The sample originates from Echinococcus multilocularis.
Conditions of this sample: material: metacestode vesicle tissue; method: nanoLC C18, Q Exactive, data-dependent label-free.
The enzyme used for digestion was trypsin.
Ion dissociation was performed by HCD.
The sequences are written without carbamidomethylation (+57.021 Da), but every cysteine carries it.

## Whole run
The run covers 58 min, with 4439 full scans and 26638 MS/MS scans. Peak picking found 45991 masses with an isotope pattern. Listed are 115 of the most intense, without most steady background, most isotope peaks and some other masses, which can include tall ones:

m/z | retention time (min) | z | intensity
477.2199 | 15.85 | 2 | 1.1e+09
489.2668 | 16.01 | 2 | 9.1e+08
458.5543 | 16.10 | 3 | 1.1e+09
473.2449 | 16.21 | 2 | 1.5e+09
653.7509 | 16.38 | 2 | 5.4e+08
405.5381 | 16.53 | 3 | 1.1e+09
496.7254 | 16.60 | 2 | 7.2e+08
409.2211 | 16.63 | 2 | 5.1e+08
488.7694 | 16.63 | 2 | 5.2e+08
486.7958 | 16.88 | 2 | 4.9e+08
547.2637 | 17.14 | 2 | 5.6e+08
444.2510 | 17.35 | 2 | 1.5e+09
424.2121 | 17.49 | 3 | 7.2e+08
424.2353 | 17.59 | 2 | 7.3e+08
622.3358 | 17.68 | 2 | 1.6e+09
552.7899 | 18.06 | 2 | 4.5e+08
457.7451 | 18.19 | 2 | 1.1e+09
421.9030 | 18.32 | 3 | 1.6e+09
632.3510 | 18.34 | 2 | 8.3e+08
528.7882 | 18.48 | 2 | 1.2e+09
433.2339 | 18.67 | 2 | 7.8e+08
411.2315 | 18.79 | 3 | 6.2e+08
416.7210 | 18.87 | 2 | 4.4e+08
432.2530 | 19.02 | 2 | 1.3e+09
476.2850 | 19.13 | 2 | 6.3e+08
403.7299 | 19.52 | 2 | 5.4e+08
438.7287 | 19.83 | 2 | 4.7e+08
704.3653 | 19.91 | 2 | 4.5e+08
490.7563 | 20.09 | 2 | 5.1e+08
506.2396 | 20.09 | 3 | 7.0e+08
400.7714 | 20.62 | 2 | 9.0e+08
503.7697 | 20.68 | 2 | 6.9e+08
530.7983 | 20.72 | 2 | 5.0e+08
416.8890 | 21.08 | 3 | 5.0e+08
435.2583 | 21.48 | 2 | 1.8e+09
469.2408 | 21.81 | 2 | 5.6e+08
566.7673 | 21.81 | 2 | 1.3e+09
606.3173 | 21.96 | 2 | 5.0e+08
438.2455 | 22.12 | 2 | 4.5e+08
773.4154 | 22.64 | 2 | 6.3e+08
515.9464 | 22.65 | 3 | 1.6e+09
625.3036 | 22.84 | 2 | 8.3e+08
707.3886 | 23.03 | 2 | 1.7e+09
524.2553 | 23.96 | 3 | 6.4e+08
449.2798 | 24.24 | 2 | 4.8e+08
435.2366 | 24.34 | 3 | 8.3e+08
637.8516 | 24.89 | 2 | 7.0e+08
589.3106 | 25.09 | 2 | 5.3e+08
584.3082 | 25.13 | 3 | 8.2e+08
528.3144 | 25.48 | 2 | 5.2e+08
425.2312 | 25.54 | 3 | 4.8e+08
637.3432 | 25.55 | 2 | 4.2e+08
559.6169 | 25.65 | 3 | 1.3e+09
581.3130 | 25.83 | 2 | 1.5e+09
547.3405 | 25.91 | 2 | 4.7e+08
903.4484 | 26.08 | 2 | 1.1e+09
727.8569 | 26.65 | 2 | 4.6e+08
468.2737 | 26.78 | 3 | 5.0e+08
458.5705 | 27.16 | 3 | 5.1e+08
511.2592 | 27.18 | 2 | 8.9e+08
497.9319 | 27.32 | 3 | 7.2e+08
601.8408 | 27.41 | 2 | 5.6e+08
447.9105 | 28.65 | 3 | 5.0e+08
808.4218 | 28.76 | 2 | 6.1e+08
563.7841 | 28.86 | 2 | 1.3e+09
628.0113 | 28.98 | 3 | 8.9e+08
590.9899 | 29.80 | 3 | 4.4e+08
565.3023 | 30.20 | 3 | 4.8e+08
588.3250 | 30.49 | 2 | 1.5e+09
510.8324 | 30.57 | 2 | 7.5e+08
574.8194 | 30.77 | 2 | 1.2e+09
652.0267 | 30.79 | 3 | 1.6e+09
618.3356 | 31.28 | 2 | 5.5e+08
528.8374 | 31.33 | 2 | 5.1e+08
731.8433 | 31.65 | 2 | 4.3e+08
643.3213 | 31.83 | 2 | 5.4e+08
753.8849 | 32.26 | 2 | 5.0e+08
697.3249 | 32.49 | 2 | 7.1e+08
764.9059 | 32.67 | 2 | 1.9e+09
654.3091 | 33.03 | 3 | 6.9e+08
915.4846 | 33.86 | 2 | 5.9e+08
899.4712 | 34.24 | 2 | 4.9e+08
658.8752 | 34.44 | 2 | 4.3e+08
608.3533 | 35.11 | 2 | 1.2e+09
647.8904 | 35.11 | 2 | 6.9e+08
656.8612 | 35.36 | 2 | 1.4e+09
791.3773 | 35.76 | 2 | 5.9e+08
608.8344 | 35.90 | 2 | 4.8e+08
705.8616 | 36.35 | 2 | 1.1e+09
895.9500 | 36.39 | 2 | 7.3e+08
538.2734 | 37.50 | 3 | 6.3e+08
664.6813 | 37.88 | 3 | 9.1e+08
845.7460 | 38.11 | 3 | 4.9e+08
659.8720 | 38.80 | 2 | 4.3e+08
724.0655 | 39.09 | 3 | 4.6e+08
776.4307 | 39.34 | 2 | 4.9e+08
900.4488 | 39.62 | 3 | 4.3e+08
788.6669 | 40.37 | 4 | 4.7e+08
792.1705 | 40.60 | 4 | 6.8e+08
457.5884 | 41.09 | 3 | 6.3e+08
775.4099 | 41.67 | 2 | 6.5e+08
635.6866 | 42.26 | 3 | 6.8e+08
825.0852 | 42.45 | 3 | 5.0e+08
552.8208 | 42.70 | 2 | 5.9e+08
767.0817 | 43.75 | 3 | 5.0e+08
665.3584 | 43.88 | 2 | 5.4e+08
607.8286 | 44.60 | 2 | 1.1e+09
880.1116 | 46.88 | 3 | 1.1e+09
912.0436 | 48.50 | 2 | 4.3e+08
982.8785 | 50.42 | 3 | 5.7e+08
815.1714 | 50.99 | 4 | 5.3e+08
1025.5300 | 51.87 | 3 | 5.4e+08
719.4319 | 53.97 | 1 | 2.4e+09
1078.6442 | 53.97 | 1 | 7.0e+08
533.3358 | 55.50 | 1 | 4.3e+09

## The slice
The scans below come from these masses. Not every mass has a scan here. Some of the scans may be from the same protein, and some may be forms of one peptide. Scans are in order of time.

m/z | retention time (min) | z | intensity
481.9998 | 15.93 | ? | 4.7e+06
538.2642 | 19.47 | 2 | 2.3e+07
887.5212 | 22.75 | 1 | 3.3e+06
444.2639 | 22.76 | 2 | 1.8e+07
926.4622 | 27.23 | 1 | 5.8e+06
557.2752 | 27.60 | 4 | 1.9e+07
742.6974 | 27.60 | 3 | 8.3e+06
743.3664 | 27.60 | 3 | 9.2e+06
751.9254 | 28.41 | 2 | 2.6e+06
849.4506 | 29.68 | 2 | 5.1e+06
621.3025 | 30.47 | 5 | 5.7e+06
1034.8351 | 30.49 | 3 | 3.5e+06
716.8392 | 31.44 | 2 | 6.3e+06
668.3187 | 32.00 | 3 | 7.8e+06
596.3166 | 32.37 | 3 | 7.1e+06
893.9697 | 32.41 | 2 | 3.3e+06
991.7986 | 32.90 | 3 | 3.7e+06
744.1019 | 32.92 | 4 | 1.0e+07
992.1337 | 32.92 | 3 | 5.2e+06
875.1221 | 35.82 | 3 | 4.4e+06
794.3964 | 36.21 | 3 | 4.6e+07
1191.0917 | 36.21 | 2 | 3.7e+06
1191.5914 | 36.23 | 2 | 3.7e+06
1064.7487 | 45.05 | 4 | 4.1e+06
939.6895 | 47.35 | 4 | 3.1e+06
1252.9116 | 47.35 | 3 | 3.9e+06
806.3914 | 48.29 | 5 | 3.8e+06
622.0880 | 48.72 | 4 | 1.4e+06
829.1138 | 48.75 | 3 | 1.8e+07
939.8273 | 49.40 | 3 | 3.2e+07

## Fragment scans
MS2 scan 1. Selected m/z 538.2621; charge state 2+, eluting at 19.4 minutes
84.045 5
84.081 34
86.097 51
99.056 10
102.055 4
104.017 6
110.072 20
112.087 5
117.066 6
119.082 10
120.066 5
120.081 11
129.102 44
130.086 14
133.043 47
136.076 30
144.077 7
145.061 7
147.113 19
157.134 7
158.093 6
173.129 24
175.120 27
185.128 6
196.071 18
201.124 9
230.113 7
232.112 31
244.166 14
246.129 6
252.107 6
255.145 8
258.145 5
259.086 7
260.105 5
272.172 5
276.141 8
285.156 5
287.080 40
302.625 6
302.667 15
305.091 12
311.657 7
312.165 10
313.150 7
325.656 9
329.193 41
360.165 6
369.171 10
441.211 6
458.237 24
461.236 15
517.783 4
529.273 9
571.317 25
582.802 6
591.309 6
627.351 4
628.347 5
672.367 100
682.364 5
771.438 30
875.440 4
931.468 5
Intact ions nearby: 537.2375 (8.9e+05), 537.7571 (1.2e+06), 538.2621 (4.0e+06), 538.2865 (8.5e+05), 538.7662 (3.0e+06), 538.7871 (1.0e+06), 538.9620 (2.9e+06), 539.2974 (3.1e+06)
Peaks accounted for:
y1+ 175.12
y2+ 272.17
y3+ 329.19
y4+ 458.24
y5+ 571.32
y6+ 672.37
y7+ 771.44
y8+ 931.47
b2+ 145.06
b3+ 305.09
y1-NH3+ 158.09
y2-NH3+ 255.15
y3-NH3+ 312.17
y4-NH3+ 441.21
b3-H2O+ 287.08
a2+ 117.07
internal VT-CO 173.13
internal VT 201.12
internal CV-CO 232.11
internal CV 260.11
E-H2O immonium 84.05
L/I immonium 86.10
E immonium 102.06
R-NH3 immonium 112.09
C(cam) immonium 133.04
Plausible peptides:
#1 GSCVTIEGPR [firm]
Protein: Purine nucleoside phosphorylase (A0A068Y2N0)

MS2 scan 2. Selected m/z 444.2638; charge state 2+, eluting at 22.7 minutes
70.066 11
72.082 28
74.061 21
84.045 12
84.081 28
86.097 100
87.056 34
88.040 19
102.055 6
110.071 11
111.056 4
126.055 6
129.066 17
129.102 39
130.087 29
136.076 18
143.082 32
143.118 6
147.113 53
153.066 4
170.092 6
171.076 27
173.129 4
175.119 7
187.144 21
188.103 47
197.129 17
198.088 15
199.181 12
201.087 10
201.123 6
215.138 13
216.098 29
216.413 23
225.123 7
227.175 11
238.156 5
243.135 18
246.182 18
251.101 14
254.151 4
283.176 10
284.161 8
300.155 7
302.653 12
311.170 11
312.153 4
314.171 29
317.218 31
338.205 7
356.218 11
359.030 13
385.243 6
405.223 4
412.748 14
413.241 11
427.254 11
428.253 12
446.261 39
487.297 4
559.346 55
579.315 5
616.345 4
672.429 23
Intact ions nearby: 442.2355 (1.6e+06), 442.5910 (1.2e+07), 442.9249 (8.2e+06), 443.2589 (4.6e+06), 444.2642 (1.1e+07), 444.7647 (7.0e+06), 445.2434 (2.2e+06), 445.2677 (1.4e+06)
Peaks accounted for:
y1+ 147.11
y2+ 246.18
y3+ 317.22
y4+ 446.26
y5+ 559.35
y6+ 672.43
b2+ 216.10
y1-H2O+ 129.10
y1-NH3+ 130.09
y4-H2O+ 428.25
b2-H2O+ 198.09
b3-H2O+ 311.17
b3-NH3+ 312.15
a1+ 87.06
a2+ 188.10
internal TL-CO 187.14
internal TL-H2O 197.13
internal LI-CO 199.18
internal EA 201.09
internal TL 215.14
internal IE-H2O 225.12
internal LI 227.18
internal IE 243.14
internal EAV 300.16
internal IEA 314.17
internal LIE-H2O 338.21
internal LIE 356.22
internal IEAV 413.24
internal LIEA 427.25
V immonium 72.08
T immonium 74.06
E-H2O immonium 84.05
K-NH3 immonium 84.08
L/I immonium 86.10
E immonium 102.06
Plausible peptides:
#1 NTLIEAVK [firm]
Protein: Purine nucleoside phosphorylase (A0A068Y2N0)

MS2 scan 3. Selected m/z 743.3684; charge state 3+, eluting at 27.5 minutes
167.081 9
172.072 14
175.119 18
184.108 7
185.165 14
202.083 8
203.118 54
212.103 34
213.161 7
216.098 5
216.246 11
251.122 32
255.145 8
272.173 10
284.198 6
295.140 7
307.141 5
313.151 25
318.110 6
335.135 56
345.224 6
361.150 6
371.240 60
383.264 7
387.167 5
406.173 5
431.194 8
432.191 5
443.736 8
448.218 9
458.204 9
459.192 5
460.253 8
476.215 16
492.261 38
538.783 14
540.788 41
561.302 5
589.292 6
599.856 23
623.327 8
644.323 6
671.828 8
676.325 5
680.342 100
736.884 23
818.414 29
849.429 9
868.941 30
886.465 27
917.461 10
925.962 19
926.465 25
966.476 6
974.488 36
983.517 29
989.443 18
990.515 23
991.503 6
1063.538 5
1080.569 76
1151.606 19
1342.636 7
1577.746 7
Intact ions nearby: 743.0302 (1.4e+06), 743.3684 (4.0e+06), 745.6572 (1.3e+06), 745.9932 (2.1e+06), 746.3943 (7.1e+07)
Peaks accounted for:
y1+ 175.12
y2+ 272.17
y3+ 371.24
y5+ 623.33
y7+ 849.43
y9++ 538.78
y12++ 680.34
y13++ 736.88
y14++ 818.41
y15++ 868.94
y16++ 925.96
y17++ 974.49
y2-NH3+ 255.15
y12-NH3++ 671.83
a2+ 251.12
internal PNT-H2O 295.14
internal PNT 313.15
internal PNTY 476.22
y16++ iso1 926.47
Plausible peptides:
#1 FMPNTYIPGEARPEHDVPR as its M+2 isotope [firm]
Protein: Purine nucleoside phosphorylase (A0A068Y2N0)

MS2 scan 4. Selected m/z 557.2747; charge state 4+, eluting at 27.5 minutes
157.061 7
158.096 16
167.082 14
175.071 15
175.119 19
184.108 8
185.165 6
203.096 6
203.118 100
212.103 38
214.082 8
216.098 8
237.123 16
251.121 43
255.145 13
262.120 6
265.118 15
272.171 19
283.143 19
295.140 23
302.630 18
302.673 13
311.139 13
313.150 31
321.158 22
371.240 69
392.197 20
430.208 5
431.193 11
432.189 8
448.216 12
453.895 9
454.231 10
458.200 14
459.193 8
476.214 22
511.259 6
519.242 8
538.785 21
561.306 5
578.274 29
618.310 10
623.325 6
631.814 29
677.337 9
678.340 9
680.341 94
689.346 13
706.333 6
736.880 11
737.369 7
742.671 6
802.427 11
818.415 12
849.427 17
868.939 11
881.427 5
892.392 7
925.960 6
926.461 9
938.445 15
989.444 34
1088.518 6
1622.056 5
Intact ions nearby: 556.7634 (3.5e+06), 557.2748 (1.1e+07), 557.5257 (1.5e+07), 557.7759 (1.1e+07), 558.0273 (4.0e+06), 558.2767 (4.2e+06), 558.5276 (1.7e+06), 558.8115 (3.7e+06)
Peaks accounted for:
y1+ 175.12
y2+ 272.17
y3+ 371.24
y5+ 623.33
y7+ 849.43
y9++ 538.79
y11++ 631.81
y12++ 680.34
y12+++ 453.90
y13++ 736.88
y14++ 818.42
y15++ 868.94
y16++ 925.96
y2-NH3+ 255.15
a2+ 251.12
internal PNT-H2O 295.14
internal PNT 313.15
internal PNTY 476.21
internal PGEAR 511.26
y12+++ iso1 454.23
y16++ iso1 926.46
Plausible peptides:
#1 FMPNTYIPGEARPEHDVPR [firm]
Protein: Purine nucleoside phosphorylase (A0A068Y2N0)

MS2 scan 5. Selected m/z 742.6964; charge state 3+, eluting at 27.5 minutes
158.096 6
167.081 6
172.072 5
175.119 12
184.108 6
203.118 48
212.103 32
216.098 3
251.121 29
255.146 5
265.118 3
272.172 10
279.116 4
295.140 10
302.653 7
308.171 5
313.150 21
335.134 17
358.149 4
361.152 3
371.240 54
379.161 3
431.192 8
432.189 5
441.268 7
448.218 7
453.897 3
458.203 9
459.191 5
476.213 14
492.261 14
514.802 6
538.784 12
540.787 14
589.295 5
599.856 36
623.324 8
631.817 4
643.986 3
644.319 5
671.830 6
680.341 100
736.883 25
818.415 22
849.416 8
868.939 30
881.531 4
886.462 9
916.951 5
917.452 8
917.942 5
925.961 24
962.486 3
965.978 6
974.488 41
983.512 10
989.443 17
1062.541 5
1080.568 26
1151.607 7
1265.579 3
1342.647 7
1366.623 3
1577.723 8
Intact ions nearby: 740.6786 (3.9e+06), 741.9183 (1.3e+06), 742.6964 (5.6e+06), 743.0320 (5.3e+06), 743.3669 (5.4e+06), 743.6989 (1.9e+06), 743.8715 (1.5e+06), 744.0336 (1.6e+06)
The same neutral mass as scan 4, at another charge and at about the same time. Recurring here: that scan's y7+, y9++, y11++, y12++, y13++, y14++, y15++ and y16++.
Peaks accounted for:
y1+ 175.12
y2+ 272.17
y3+ 371.24
y5+ 623.32
y7+ 849.42
y9++ 538.78
y11++ 631.82
y12++ 680.34
y13++ 736.88
y14++ 818.42
y15++ 868.94
y16++ 925.96
y17++ 974.49
b2+ 279.12
y2-NH3+ 255.15
y12-NH3+ 1342.65
y12-NH3++ 671.83
y16-H2O++ 916.95
y16-NH3++ 917.45
y17-NH3++ 965.98
a2+ 251.12
internal PN-CO 184.11
internal PN 212.10
internal NT 216.10
internal TY 265.12
internal PNT-H2O 295.14
internal PNT 313.15
internal NTY-H2O 361.15
internal NTY 379.16
internal PNTY 476.21
internal PNTYI 589.30
Plausible peptides:
#1 FMPNTYIPGEARPEHDVPR [firm]
Protein: Purine nucleoside phosphorylase (A0A068Y2N0)

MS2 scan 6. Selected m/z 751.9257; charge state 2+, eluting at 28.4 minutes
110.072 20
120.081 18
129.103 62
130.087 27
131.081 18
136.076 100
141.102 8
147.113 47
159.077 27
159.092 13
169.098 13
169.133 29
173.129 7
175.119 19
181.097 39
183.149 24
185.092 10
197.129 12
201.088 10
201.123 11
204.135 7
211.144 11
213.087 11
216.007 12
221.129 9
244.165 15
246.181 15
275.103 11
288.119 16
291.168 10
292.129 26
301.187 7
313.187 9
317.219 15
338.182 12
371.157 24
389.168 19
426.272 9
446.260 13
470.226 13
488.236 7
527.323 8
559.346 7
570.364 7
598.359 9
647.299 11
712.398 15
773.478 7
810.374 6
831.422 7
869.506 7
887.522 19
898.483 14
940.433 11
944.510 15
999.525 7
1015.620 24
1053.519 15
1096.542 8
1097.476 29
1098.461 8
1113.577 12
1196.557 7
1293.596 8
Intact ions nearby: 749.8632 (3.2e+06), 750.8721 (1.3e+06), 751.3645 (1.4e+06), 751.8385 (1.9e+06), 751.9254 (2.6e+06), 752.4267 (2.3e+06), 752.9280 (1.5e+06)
Relative to scan 2, this peptide measures about 615.32 Da heavier. The peaks in common include that scan's y1+, y2+, y3+, y4+ and y5+. Shifted by that mass: that scan's b2+ to 831.42 (b8+ here).
Peaks accounted for:
y1+ 147.11
y2+ 246.18
y3+ 317.22
y4+ 446.26
y5+ 559.35
y7+ 773.48
y8+ 887.52
y9+ 1015.62
b2+ 159.08
b3+ 288.12
b4+ 389.17
b5+ 488.24
b8+ 831.42
b9+ 944.51
y1-H2O+ 129.10
y1-NH3+ 130.09
y8-H2O+ 869.51
b4-H2O+ 371.16
b5-H2O+ 470.23
a2+ 131.08
Plausible peptides:
#1 SAETVKNTLIEAVK [firm]
Protein: Purine nucleoside phosphorylase (A0A068Y2N0)

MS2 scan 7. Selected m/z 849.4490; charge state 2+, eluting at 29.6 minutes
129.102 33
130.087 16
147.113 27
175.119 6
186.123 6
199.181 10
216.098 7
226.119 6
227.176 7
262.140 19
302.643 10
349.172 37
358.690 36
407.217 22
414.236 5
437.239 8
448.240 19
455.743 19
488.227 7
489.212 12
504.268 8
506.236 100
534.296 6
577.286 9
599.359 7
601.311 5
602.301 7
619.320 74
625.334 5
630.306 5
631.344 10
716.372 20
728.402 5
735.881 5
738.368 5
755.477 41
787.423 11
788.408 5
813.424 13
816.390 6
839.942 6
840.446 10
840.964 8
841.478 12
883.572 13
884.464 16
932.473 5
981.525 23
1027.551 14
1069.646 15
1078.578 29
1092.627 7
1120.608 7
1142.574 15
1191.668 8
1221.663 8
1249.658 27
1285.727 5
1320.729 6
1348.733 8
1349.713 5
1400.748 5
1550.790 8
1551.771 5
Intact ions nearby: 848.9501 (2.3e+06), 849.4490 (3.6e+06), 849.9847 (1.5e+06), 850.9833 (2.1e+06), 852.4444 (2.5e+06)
Peaks accounted for: none
Plausible peptides: no reliable match

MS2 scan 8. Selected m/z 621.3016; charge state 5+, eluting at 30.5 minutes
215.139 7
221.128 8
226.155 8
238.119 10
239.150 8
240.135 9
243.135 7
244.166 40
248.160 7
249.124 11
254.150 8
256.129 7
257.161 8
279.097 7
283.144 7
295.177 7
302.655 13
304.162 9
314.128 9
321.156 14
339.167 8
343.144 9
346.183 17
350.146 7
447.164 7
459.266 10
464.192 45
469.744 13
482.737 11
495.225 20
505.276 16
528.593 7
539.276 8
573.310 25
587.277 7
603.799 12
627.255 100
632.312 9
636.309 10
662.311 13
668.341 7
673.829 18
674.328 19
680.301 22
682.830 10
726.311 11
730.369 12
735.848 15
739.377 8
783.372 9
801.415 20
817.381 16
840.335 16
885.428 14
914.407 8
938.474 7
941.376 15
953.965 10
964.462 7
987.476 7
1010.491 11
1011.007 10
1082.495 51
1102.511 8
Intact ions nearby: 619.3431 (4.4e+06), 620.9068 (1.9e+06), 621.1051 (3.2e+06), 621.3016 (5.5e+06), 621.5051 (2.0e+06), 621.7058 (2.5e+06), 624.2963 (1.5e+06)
Peaks accounted for:
y2+ 304.16
y3+ 464.19
y4+ 627.26
y4++ 314.13
y7+ 914.41
y9+ 1082.50
b2+ 257.16
b4+ 505.28
b5+ 668.34
b6+ 783.37
b16++ 885.43
b17++ 953.97
b17+++ 636.31
b18++ 1010.49
y3-NH3+ 447.16
b2-H2O+ 239.15
b2-NH3+ 240.14
internal PAS-H2O 238.12
internal PVG 254.15
internal PAS 256.13
internal PDH 350.15
Plausible peptides:
#1 KQTFYDGEPDHPVGVVHLPASTVYCER as its M+1 isotope [good]
Protein: Purine nucleoside phosphorylase (A0A068Y2N0)

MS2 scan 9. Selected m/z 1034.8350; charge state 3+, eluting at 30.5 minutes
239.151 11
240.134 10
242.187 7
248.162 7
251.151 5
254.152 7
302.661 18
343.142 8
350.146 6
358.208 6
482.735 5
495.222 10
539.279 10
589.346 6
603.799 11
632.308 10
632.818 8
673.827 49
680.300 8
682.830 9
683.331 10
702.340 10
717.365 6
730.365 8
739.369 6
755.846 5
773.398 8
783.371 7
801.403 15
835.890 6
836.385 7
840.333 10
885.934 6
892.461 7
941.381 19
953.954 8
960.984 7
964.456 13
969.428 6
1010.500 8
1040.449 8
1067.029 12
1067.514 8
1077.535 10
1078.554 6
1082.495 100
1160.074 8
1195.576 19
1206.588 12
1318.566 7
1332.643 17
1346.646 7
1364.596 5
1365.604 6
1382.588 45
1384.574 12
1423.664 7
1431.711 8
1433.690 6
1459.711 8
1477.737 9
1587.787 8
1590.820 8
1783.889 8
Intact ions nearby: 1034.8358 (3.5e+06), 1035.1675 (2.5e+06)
Peaks accounted for:
y9+ 1082.50
y10+ 1195.58
y11+ 1332.64
y12+ 1431.71
y14+ 1587.79
y16+ 1783.89
y16++ 892.46
y17++ 960.98
y19++ 1067.03
y21++ 1160.07
b3+ 358.21
b6+ 783.37
b8+ 969.43
b11+ 1318.57
b15++ 835.89
b17++ 953.95
b18++ 1010.50
b2-H2O+ 239.15
b2-NH3+ 240.13
internal PVG 254.15
internal PDH 350.15
internal PVGVVH 589.35
b15++ iso1 836.39
Plausible peptides:
#1 KQTFYDGEPDHPVGVVHLPASTVYCER as its M+1 isotope [good]
Protein: Purine nucleoside phosphorylase (A0A068Y2N0)

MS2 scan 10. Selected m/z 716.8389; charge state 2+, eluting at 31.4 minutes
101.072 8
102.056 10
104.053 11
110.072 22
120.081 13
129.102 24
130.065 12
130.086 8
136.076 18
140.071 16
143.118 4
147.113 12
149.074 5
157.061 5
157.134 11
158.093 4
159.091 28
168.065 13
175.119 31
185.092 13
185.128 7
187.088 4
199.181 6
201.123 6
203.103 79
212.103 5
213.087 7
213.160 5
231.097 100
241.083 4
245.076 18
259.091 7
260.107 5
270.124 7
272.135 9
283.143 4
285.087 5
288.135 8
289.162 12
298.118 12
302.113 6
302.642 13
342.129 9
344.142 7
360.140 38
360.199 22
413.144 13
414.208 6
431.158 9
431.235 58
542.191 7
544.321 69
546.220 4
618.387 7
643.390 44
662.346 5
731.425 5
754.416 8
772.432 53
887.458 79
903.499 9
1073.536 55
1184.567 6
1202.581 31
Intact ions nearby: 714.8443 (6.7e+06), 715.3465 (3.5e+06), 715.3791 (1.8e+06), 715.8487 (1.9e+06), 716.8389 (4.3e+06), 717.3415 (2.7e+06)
Peaks accounted for:
y1+ 175.12
y2+ 289.16
y3+ 360.20
y4+ 431.24
y5+ 544.32
y6+ 643.39
y7+ 772.43
y8+ 887.46
y9+ 1073.54
y10+ 1202.58
b2+ 231.10
b3+ 360.14
b4+ 546.22
y1-NH3+ 158.09
y2-NH3+ 272.14
y4-NH3+ 414.21
y7-H2O+ 754.42
y10-H2O+ 1184.57
b2-H2O+ 213.09
b3-H2O+ 342.13
a2+ 203.10
internal IA-CO 157.13
internal IA 185.13
internal VI 213.16
internal EE-H2O 241.08
internal DE 245.08
internal EE 259.09
internal WD 302.11
internal EWD-H2O 413.14
internal EWD 431.16
E immonium 102.06
W immonium 159.09
Plausible peptides:
#1 TEEWDEVIAANR [firm]
Protein: Purine nucleoside phosphorylase (A0A068Y2N0)

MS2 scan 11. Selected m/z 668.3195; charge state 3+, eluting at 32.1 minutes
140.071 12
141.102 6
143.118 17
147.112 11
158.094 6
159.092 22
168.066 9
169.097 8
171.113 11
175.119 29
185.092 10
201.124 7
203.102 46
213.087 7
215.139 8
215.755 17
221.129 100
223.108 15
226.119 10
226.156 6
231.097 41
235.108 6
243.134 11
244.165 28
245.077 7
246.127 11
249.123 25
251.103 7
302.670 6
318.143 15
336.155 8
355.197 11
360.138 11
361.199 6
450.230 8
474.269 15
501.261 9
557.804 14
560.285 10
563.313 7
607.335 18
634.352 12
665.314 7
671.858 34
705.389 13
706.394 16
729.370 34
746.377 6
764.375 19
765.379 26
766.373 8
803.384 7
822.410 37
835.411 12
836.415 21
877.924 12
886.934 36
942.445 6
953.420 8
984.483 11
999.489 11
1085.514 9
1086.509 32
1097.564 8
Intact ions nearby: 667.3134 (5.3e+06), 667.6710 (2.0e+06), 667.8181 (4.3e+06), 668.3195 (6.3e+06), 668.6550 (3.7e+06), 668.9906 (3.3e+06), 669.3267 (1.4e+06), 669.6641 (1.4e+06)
Against scan 10, this peptide measures about 570.27 Da heavier. The peaks in common include scan 10's b2+, b3+ and y1+.
Peaks accounted for:
y1+ 175.12
y4+ 474.27
y9++ 501.26
y10++ 557.80
y11++ 607.34
y12++ 671.86
y13++ 729.37
y14++ 822.41
y15++ 886.93
b2+ 231.10
b3+ 360.14
y1-NH3+ 158.09
y9-NH3+ 984.48
y10-NH3+ 1097.56
y15-H2O++ 877.92
y16-H2O++ 942.45
b2-H2O+ 213.09
a2+ 203.10
W immonium 159.09
Plausible peptides:
#1 TEEWDEVIAANRDVAER [firm]
Protein: Purine nucleoside phosphorylase (A0A068Y2N0)

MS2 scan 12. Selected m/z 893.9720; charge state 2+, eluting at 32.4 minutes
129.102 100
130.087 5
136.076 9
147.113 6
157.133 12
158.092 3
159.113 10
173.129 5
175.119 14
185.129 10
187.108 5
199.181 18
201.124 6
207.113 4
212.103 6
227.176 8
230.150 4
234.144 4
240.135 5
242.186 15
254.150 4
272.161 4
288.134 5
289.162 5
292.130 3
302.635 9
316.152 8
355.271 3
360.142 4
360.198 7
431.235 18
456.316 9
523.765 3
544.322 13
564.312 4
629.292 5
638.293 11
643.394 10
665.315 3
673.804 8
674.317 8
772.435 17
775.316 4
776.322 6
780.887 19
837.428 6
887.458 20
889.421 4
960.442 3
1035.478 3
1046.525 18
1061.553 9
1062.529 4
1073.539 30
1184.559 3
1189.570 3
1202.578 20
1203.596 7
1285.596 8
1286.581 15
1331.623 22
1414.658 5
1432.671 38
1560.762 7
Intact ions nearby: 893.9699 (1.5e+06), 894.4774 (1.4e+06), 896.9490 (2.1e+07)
Relative to scan 10, this peptide measures about 354.27 Da heavier. The peaks in common include scan 10's y3+, y4+, y5+, y6+, y7+, y8+, y9+ and y10+.
Peaks accounted for:
y1+ 175.12
y2+ 289.16
y3+ 360.20
y4+ 431.24
y5+ 544.32
y6+ 643.39
y7+ 772.44
y8+ 887.46
y9+ 1073.54
y10+ 1202.58
y11+ 1331.62
y12+ 1432.67
y13+ 1560.76
y13++ 780.89
y14++ 837.43
b2+ 227.18
b3+ 355.27
b4+ 456.32
y1-NH3+ 158.09
y10-H2O+ 1184.56
y12-H2O+ 1414.66
a2+ 199.18
internal IA-CO 157.13
internal IA 185.13
internal KT 230.15
internal LK 242.19
internal TEE 360.14
Plausible peptides:
#1 ILKTEEWDEVIAANR [firm]
Protein: Purine nucleoside phosphorylase (A0A068Y2N0)

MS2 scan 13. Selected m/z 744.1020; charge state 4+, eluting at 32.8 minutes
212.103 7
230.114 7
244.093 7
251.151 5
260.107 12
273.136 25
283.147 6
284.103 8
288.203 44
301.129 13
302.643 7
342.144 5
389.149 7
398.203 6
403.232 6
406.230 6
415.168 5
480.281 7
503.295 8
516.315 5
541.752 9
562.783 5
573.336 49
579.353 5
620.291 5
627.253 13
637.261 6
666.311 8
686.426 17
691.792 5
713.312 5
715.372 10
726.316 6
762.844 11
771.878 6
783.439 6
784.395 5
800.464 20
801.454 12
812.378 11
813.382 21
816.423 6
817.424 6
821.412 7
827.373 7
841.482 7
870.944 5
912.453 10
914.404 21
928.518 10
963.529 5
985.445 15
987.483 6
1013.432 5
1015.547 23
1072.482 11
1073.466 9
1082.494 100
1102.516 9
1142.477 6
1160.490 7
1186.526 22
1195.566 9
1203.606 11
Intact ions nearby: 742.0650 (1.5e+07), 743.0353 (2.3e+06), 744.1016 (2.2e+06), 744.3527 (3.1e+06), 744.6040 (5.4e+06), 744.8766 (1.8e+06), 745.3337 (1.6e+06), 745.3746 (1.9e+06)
Peaks accounted for:
y4+ 627.25
y5+ 726.32
y6+ 827.37
y7+ 914.40
y8+ 985.45
y9+ 1082.49
y9++ 541.75
y10+ 1195.57
b2+ 230.11
b2-H2O+ 212.10
b5-H2O+ 637.26
b13-H2O++ 713.31
b14-H2O++ 762.84
b15-H2O++ 812.38
Plausible peptides:
#1 QTFYDGEPDHPVGVVHLPASTVYCER [good]
Protein: Purine nucleoside phosphorylase (A0A068Y2N0)

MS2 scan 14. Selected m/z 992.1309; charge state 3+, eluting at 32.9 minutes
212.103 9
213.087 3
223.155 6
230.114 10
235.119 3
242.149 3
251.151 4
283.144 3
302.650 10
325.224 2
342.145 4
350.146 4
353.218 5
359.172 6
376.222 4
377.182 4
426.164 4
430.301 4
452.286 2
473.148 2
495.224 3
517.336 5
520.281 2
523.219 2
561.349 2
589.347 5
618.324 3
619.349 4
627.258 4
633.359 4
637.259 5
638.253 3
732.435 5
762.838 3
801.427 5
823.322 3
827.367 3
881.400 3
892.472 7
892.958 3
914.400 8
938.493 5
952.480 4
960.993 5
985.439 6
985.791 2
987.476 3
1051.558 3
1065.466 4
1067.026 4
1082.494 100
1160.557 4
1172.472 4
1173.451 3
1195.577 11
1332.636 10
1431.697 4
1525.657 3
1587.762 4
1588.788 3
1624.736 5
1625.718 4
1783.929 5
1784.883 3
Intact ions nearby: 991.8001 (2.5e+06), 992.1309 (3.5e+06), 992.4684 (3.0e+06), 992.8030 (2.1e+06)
Peaks accounted for:
y4+ 627.26
y6+ 827.37
y7+ 914.40
y8+ 985.44
y9+ 1082.49
y10+ 1195.58
y11+ 1332.64
y12+ 1431.70
y16+ 1783.93
y16++ 892.47
y17++ 960.99
y19++ 1067.03
b2+ 230.11
b3+ 377.18
y9-NH3+ 1065.47
y17-NH3++ 952.48
b2-H2O+ 212.10
b2-NH3+ 213.09
b3-H2O+ 359.17
b4-NH3+ 523.22
b5-H2O+ 637.26
b5-NH3+ 638.25
b7-H2O+ 823.32
b10-H2O+ 1172.47
b10-NH3+ 1173.45
b14-NH3+ 1525.66
b14-H2O++ 762.84
b15-NH3+ 1624.74
b16-NH3++ 881.40
p-H2O+++ 985.79
internal HL-CO 223.16
internal HP 235.12
internal HL 251.15
internal PDH 350.15
internal PVGV 353.22
internal FYD 426.16
internal PVGVV 452.29
internal PVGVVH 589.35
Plausible peptides:
#1 QTFYDGEPDHPVGVVHLPASTVYCER as its M+1 isotope [firm]
Protein: Purine nucleoside phosphorylase (A0A068Y2N0)

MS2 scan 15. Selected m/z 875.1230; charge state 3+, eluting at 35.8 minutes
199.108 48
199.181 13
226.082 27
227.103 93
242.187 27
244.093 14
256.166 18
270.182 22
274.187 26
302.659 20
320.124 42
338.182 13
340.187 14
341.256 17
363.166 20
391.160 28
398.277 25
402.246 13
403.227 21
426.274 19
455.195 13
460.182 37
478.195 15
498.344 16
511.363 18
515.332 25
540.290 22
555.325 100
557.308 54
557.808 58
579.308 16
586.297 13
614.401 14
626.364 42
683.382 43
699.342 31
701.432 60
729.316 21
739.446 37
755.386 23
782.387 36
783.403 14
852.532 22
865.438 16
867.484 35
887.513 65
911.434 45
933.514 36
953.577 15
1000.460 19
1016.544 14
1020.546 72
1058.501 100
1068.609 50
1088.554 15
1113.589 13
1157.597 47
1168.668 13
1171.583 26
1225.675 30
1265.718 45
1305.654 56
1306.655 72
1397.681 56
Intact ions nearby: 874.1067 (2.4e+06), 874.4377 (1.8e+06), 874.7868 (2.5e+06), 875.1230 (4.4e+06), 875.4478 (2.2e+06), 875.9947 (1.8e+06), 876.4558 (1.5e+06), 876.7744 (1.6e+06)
Peaks accounted for:
y2+ 274.19
y3+ 403.23
y4+ 540.29
y6+ 782.39
y7+ 911.43
y8+ 1058.50
y9+ 1171.58
y9++ 586.30
y11+ 1397.68
y11++ 699.34
b2+ 242.19
b3+ 341.26
b4+ 398.28
b5+ 511.36
b13+ 1225.68
internal VGI 270.18
internal PEI 340.19
internal FEN 391.16
Plausible peptides:
#1 IKVGIIGGSGLDDPEIFENQHEVR as its M+1 isotope [firm]
Protein: Purine nucleoside phosphorylase (A0A068Y2N0)

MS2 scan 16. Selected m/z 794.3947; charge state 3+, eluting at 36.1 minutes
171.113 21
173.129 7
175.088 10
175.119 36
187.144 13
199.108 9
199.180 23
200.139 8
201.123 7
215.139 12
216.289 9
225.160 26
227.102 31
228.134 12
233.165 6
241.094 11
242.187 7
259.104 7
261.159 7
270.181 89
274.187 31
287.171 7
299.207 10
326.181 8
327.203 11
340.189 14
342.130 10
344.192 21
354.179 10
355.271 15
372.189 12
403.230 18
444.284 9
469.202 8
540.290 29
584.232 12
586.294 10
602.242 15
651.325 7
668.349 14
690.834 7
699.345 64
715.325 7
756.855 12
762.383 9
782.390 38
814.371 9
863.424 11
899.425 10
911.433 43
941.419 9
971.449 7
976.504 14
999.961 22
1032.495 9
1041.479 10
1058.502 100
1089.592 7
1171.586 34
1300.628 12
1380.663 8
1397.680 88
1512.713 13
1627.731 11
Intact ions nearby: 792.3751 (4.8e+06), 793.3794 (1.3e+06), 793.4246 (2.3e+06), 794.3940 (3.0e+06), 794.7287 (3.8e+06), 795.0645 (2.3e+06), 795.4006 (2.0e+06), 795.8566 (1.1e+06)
Peaks accounted for:
y1+ 175.12
y2+ 274.19
y3+ 403.23
y4+ 540.29
y5+ 668.35
y6+ 782.39
y7+ 911.43
y8+ 1058.50
y9+ 1171.59
y9++ 586.29
y10+ 1300.63
y11+ 1397.68
y11++ 699.35
y12+ 1512.71
y12++ 756.86
y13+ 1627.73
y13++ 814.37
y15++ 899.43
y17++ 971.45
y18++ 999.96
b3+ 270.18
y5-NH3+ 651.33
y8-NH3+ 1041.48
y11-NH3+ 1380.66
y11-NH3++ 690.83
a3+ 242.19
internal GI 171.11
internal PE-CO 199.11
internal PE 227.10
internal IGG 228.13
internal IF-CO 233.17
internal GGSG 259.10
internal IF 261.16
internal PEI 340.19
internal DPE 342.13
Plausible peptides:
#1 VGIIGGSGLDDPEIFENQHEVR [firm]
Protein: Purine nucleoside phosphorylase (A0A068Y2N0)

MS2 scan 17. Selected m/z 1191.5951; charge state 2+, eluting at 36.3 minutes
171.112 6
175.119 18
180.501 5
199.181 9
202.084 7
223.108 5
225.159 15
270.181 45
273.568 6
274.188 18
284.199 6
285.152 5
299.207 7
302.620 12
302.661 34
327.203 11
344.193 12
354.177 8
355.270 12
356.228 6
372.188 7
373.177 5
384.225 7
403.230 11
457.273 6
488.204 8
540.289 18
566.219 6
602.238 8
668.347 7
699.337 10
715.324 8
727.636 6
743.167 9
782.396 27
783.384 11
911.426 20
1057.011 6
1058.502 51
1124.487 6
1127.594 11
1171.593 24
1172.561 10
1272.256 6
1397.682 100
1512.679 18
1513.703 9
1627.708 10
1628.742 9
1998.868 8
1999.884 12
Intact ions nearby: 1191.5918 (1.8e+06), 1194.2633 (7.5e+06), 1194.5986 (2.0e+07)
Peaks accounted for:
y1+ 175.12
y2+ 274.19
y3+ 403.23
y4+ 540.29
y5+ 668.35
y6+ 782.40
y7+ 911.43
y8+ 1058.50
y9+ 1171.59
y11+ 1397.68
y11++ 699.34
b3+ 270.18
internal GI 171.11
internal GGS 202.08
internal GII 284.20
Plausible peptides:
#1 VGIIGGSGLDDPEIFENQHEVR as its M+1 isotope [firm]
Protein: Purine nucleoside phosphorylase (A0A068Y2N0)

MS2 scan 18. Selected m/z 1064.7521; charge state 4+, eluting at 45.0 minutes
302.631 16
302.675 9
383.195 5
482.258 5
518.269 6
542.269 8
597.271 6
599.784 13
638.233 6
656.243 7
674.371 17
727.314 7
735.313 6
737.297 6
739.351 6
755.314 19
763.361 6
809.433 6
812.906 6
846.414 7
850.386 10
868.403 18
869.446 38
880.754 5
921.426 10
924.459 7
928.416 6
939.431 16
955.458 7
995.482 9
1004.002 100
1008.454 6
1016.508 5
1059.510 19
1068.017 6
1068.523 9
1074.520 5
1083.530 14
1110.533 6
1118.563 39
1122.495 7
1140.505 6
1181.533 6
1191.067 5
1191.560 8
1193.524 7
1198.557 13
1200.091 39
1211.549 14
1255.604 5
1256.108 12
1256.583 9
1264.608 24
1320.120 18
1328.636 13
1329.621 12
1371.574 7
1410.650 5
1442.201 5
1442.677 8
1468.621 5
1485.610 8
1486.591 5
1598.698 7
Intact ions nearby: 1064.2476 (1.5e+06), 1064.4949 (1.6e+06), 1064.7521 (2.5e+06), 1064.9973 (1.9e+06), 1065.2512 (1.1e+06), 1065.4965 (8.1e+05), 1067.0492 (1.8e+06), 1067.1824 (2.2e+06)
Peaks accounted for:
y4+ 518.27
y5+ 674.37
y8+ 1083.53
y8++ 542.27
y9+ 1198.56
y9++ 599.78
y12++ 763.36
y13++ 812.91
y14++ 869.45
y16++ 955.46
y17++ 1004.00
y18++ 1068.02
y19++ 1118.56
y20++ 1200.09
y21++ 1264.61
y22++ 1328.64
y25++ 1442.20
b6+ 656.24
b7+ 755.31
b8+ 868.40
b9+ 939.43
b11+ 1140.51
b12+ 1211.55
b13+ 1371.57
b15+ 1485.61
b16+ 1598.70
b18++ 928.42
y9-NH3+ 1181.53
y17-NH3++ 995.48
y18-NH3++ 1059.51
y20-H2O++ 1191.07
y20-NH3++ 1191.56
y21-H2O++ 1255.60
y21-NH3++ 1256.11
y22-NH3++ 1320.12
b6-H2O+ 638.23
b7-H2O+ 737.30
b8-H2O+ 850.39
b9-H2O+ 921.43
b10-H2O+ 1008.45
b11-H2O+ 1122.50
b12-H2O+ 1193.52
b12-H2O++ 597.27
a7+ 727.31
internal PGDL 383.20
internal PGDLV 482.26
y18++ iso1 1068.52
Plausible peptides:
#1 EAGCTHVLASNACGGLQEYTQPGDLVVLDDFFDRTQNR as its M+2 isotope [firm]
Protein: Purine nucleoside phosphorylase (A0A068Y2N0)

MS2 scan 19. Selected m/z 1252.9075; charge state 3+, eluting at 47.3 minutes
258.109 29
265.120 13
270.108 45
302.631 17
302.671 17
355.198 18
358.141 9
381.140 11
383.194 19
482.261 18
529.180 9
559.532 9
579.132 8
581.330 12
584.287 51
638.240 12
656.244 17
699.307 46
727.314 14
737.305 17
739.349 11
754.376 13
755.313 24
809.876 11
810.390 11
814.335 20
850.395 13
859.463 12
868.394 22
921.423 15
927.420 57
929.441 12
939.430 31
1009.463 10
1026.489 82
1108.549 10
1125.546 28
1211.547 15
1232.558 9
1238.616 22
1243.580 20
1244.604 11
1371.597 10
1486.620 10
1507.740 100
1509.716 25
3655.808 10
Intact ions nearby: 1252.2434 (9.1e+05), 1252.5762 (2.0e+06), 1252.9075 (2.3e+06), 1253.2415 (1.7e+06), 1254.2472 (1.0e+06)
Peaks accounted for:
y4+ 584.29
y5+ 699.31
y6+ 814.34
y7+ 927.42
y8+ 1026.49
y9+ 1125.55
y13+ 1507.74
y13++ 754.38
b3+ 258.11
b6+ 656.24
b7+ 755.31
b8+ 868.39
b9+ 939.43
b12+ 1211.55
y8-NH3+ 1009.46
b6-H2O+ 638.24
b7-H2O+ 737.31
b8-H2O+ 850.40
b9-H2O+ 921.42
a7+ 727.31
internal YT 265.12
internal PGD 270.11
internal PGDL 383.19
internal PGDLV 482.26
internal PGDLVV 581.33
Plausible peptides:
#1 EAGCTHVLASNACGGLQEYTQPGDLVVLDDFFDR as its M+2 isotope [tentative]
#2 EAGCTHVLASNACGGLQ(+0.98)EYTQPGDLVVLDDFFDR as its M+1 isotope [speculative]
#3 EAGCTHVLASNACGGLQEYTQ(+0.98)PGDLVVLDDFFDR as its M+1 isotope [speculative]
A deamidated peptide is hard to tell from a heavier isotope of the unmodified one.
Protein: Purine nucleoside phosphorylase (A0A068Y2N0)

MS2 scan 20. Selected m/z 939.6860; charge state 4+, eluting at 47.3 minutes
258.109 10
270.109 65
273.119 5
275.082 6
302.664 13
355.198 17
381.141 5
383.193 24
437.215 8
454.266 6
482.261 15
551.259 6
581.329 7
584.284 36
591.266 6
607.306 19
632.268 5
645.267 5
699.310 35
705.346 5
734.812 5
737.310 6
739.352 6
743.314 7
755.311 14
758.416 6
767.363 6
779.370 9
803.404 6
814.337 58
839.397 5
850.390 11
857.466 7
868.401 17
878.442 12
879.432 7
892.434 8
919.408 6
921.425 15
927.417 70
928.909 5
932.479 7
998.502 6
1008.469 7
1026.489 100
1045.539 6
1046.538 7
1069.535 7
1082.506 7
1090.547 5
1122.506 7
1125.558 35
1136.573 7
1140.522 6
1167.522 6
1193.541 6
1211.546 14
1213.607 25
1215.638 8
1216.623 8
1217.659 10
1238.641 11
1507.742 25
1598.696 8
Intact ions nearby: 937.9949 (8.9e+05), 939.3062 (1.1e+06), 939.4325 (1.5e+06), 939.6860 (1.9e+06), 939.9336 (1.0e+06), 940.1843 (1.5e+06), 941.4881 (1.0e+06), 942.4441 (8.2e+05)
Peaks accounted for:
y3+ 437.22
y4+ 584.28
y5+ 699.31
y6+ 814.34
y7+ 927.42
y8+ 1026.49
y9+ 1125.56
y10+ 1238.64
y13+ 1507.74
b3+ 258.11
b7+ 755.31
b8+ 868.40
b12+ 1211.55
b15++ 743.31
b16+ 1598.70
y2-NH3+ 273.12
b7-H2O+ 737.31
b8-H2O+ 850.39
b9-H2O+ 921.43
b11-H2O+ 1122.51
b12-H2O+ 1193.54
b18-H2O++ 919.41
internal PGD 270.11
internal CGG 275.08
internal PGDL 383.19
internal PGDLV 482.26
internal PGDLVV 581.33
Plausible peptides:
#1 EAGCTHVLASNACGGLQEYTQPGDLVVLDDFFDR as its M+1 isotope [good]
Protein: Purine nucleoside phosphorylase (A0A068Y2N0)

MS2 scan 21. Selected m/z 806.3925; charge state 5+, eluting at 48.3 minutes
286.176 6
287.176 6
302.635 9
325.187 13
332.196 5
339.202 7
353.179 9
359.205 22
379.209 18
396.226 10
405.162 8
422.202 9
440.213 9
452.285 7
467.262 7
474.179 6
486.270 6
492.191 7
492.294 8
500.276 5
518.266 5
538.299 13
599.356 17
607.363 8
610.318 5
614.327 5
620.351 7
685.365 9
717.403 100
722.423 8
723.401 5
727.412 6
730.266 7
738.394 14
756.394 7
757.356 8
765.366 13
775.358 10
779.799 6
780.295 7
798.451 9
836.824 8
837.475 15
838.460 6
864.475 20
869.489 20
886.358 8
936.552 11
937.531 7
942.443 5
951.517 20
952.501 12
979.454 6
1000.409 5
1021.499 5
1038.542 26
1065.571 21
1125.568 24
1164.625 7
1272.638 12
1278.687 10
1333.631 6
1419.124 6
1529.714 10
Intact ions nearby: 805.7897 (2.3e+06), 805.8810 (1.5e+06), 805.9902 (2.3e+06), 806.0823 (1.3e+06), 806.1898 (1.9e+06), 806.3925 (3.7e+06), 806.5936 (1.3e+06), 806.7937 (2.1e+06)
Peaks accounted for:
y5+ 607.36
y6+ 738.39
y7+ 837.48
y8+ 936.55
y9+ 1065.57
y10+ 1164.63
y11+ 1278.69
b4-H2O+ 353.18
b5-H2O+ 440.21
b8-H2O+ 775.36
Plausible peptides:
#1 EAGLSYATLAIVTDYCAWHDSHDAVNVEVVMANFKK as its M+3 isotope [tentative]
Protein: Purine nucleoside phosphorylase (A0A068Y2N0), if the peptide is right

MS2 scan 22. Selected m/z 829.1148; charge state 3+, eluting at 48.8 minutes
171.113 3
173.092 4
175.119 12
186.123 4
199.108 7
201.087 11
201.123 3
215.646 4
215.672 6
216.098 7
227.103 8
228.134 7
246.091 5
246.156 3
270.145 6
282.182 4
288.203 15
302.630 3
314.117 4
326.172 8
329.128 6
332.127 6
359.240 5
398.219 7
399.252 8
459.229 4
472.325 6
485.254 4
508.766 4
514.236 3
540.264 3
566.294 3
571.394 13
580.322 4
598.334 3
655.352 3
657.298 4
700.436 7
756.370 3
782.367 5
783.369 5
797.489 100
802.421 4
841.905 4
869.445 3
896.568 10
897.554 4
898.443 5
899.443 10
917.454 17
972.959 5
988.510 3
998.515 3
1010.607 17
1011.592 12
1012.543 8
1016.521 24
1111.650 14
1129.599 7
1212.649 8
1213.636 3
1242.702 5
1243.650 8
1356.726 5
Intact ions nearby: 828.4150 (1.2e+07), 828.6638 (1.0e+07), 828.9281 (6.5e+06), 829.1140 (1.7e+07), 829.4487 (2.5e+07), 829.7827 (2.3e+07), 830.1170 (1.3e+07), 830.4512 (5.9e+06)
Peaks accounted for:
y1+ 175.12
y2+ 246.16
y3+ 359.24
y4+ 472.33
y5+ 571.39
y6+ 700.44
y7+ 797.49
y7++ 399.25
y8+ 896.57
y9+ 1010.61
y10+ 1111.65
y11+ 1242.70
y12+ 1356.73
b3+ 398.22
b4+ 485.25
b5+ 598.33
b6+ 655.35
b7+ 802.42
b8+ 917.45
b8++ 459.23
b9+ 1016.52
b9++ 508.77
b10+ 1129.60
b11+ 1243.65
b5-H2O+ 580.32
b8-H2O+ 899.44
b9-H2O+ 998.52
internal LG 171.11
internal PE-CO 199.11
internal SL 201.12
internal TN 216.10
internal PE 227.10
internal IN 228.13
internal NM 246.09
internal VPE 326.17
Plausible peptides:
#1 LFHSLGFDVINMTNVPEVILAR [firm]
Protein: Purine nucleoside phosphorylase (A0A068Y2N0)

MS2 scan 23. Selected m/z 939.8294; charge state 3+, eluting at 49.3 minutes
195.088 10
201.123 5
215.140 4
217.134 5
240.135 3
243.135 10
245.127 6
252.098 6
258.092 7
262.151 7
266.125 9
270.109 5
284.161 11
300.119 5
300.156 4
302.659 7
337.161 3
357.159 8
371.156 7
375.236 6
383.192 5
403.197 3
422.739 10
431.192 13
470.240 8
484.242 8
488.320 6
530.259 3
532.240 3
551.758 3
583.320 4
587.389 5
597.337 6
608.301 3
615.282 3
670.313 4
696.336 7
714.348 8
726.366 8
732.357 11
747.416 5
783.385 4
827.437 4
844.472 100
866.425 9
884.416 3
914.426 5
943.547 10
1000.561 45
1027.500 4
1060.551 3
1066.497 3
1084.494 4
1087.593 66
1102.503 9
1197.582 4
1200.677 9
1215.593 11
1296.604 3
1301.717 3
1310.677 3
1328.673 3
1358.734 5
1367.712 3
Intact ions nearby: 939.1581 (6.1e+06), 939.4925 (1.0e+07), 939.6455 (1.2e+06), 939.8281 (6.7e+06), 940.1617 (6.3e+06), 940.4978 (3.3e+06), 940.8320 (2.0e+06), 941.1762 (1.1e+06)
Peaks accounted for:
y2+ 262.15
y3+ 375.24
y4+ 488.32
y5+ 587.39
y6+ 747.42
y7+ 844.47
y7++ 422.74
y8+ 943.55
y9+ 1000.56
y10+ 1087.59
y11+ 1200.68
y12+ 1301.72
b2+ 201.12
b7+ 732.36
b11+ 1102.50
b12+ 1215.59
b13+ 1328.67
y2-NH3+ 245.13
y7-NH3+ 827.44
b3-H2O+ 284.16
b7-H2O+ 714.35
b11-H2O+ 1084.49
b12-H2O+ 1197.58
internal TI 215.14
internal LE 243.14
internal PC 258.09
internal PSD 300.12
internal TTP 300.16
internal VPC 357.16
internal GEPS 371.16
internal TPFG 403.20
internal PFGE 431.19
internal PCVL 470.24
internal PSDAL 484.24
internal PFGEPS 615.28
Plausible peptides:
#1 VTTPFGEPSDALLEGTISGVPCVLLSR as its M+2 isotope [firm]
Protein: Purine nucleoside phosphorylase (A0A068Y2N0)

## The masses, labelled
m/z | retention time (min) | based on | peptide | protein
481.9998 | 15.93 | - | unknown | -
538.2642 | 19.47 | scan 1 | GSCVTIEGPR | Purine nucleoside phosphorylase (A0A068Y2N0)
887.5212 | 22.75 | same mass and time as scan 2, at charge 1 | NTLIEAVK | Purine nucleoside phosphorylase (A0A068Y2N0)
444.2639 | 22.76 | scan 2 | NTLIEAVK | Purine nucleoside phosphorylase (A0A068Y2N0)
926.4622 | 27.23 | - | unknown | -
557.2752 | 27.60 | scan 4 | FMPNTYIPGEARPEHDVPR | Purine nucleoside phosphorylase (A0A068Y2N0)
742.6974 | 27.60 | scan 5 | FMPNTYIPGEARPEHDVPR | Purine nucleoside phosphorylase (A0A068Y2N0)
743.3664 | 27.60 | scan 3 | FMPNTYIPGEARPEHDVPR as its M+2 isotope | Purine nucleoside phosphorylase (A0A068Y2N0)
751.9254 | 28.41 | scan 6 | SAETVKNTLIEAVK | Purine nucleoside phosphorylase (A0A068Y2N0)
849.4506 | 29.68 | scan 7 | unknown | -
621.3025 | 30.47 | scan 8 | KQTFYDGEPDHPVGVVHLPASTVYCER as its M+1 isotope | Purine nucleoside phosphorylase (A0A068Y2N0)
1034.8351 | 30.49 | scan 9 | KQTFYDGEPDHPVGVVHLPASTVYCER as its M+1 isotope | Purine nucleoside phosphorylase (A0A068Y2N0)
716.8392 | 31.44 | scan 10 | TEEWDEVIAANR | Purine nucleoside phosphorylase (A0A068Y2N0)
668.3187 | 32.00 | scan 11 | TEEWDEVIAANRDVAER | Purine nucleoside phosphorylase (A0A068Y2N0)
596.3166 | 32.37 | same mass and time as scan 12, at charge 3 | ILKTEEWDEVIAANR | Purine nucleoside phosphorylase (A0A068Y2N0)
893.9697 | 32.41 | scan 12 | ILKTEEWDEVIAANR | Purine nucleoside phosphorylase (A0A068Y2N0)
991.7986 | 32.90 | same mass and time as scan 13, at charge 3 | QTFYDGEPDHPVGVVHLPASTVYCER | Purine nucleoside phosphorylase (A0A068Y2N0)
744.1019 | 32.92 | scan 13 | QTFYDGEPDHPVGVVHLPASTVYCER | Purine nucleoside phosphorylase (A0A068Y2N0)
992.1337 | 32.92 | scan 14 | QTFYDGEPDHPVGVVHLPASTVYCER as its M+1 isotope | Purine nucleoside phosphorylase (A0A068Y2N0)
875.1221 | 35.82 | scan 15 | IKVGIIGGSGLDDPEIFENQHEVR as its M+1 isotope | Purine nucleoside phosphorylase (A0A068Y2N0)
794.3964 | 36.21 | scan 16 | VGIIGGSGLDDPEIFENQHEVR | Purine nucleoside phosphorylase (A0A068Y2N0)
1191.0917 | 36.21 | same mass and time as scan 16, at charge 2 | VGIIGGSGLDDPEIFENQHEVR | Purine nucleoside phosphorylase (A0A068Y2N0)
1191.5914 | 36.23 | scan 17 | VGIIGGSGLDDPEIFENQHEVR as its M+1 isotope | Purine nucleoside phosphorylase (A0A068Y2N0)
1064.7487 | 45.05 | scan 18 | EAGCTHVLASNACGGLQEYTQPGDLVVLDDFFDRTQNR as its M+2 isotope | Purine nucleoside phosphorylase (A0A068Y2N0)
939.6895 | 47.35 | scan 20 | EAGCTHVLASNACGGLQEYTQPGDLVVLDDFFDR as its M+1 isotope | Purine nucleoside phosphorylase (A0A068Y2N0)
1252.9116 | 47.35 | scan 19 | EAGCTHVLASNACGGLQEYTQPGDLVVLDDFFDR as its M+2 isotope (uncertain) | Purine nucleoside phosphorylase (A0A068Y2N0)
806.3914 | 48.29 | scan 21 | EAGLSYATLAIVTDYCAWHDSHDAVNVEVVMANFKK as its M+3 isotope (uncertain) | Purine nucleoside phosphorylase (A0A068Y2N0), if the peptide is right
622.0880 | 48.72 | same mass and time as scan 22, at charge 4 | LFHSLGFDVINMTNVPEVILAR | Purine nucleoside phosphorylase (A0A068Y2N0)
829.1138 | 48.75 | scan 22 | LFHSLGFDVINMTNVPEVILAR | Purine nucleoside phosphorylase (A0A068Y2N0)
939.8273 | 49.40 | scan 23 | VTTPFGEPSDALLEGTISGVPCVLLSR as its M+2 isotope | Purine nucleoside phosphorylase (A0A068Y2N0)

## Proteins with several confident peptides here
- Scans 1, 2, 3, 4, 5, 6, 8, 9, 10, 11, 12, 13, 14, 15, 16, 17, 18, 19, 20, 22 and 23: 15 peptides of Purine nucleoside phosphorylase (A0A068Y2N0). These scans cover residues 5-55, 78-142, 154-172, 177-186, 195-216 and 253-286 of its 292 residues. Scan 21 may belong here too.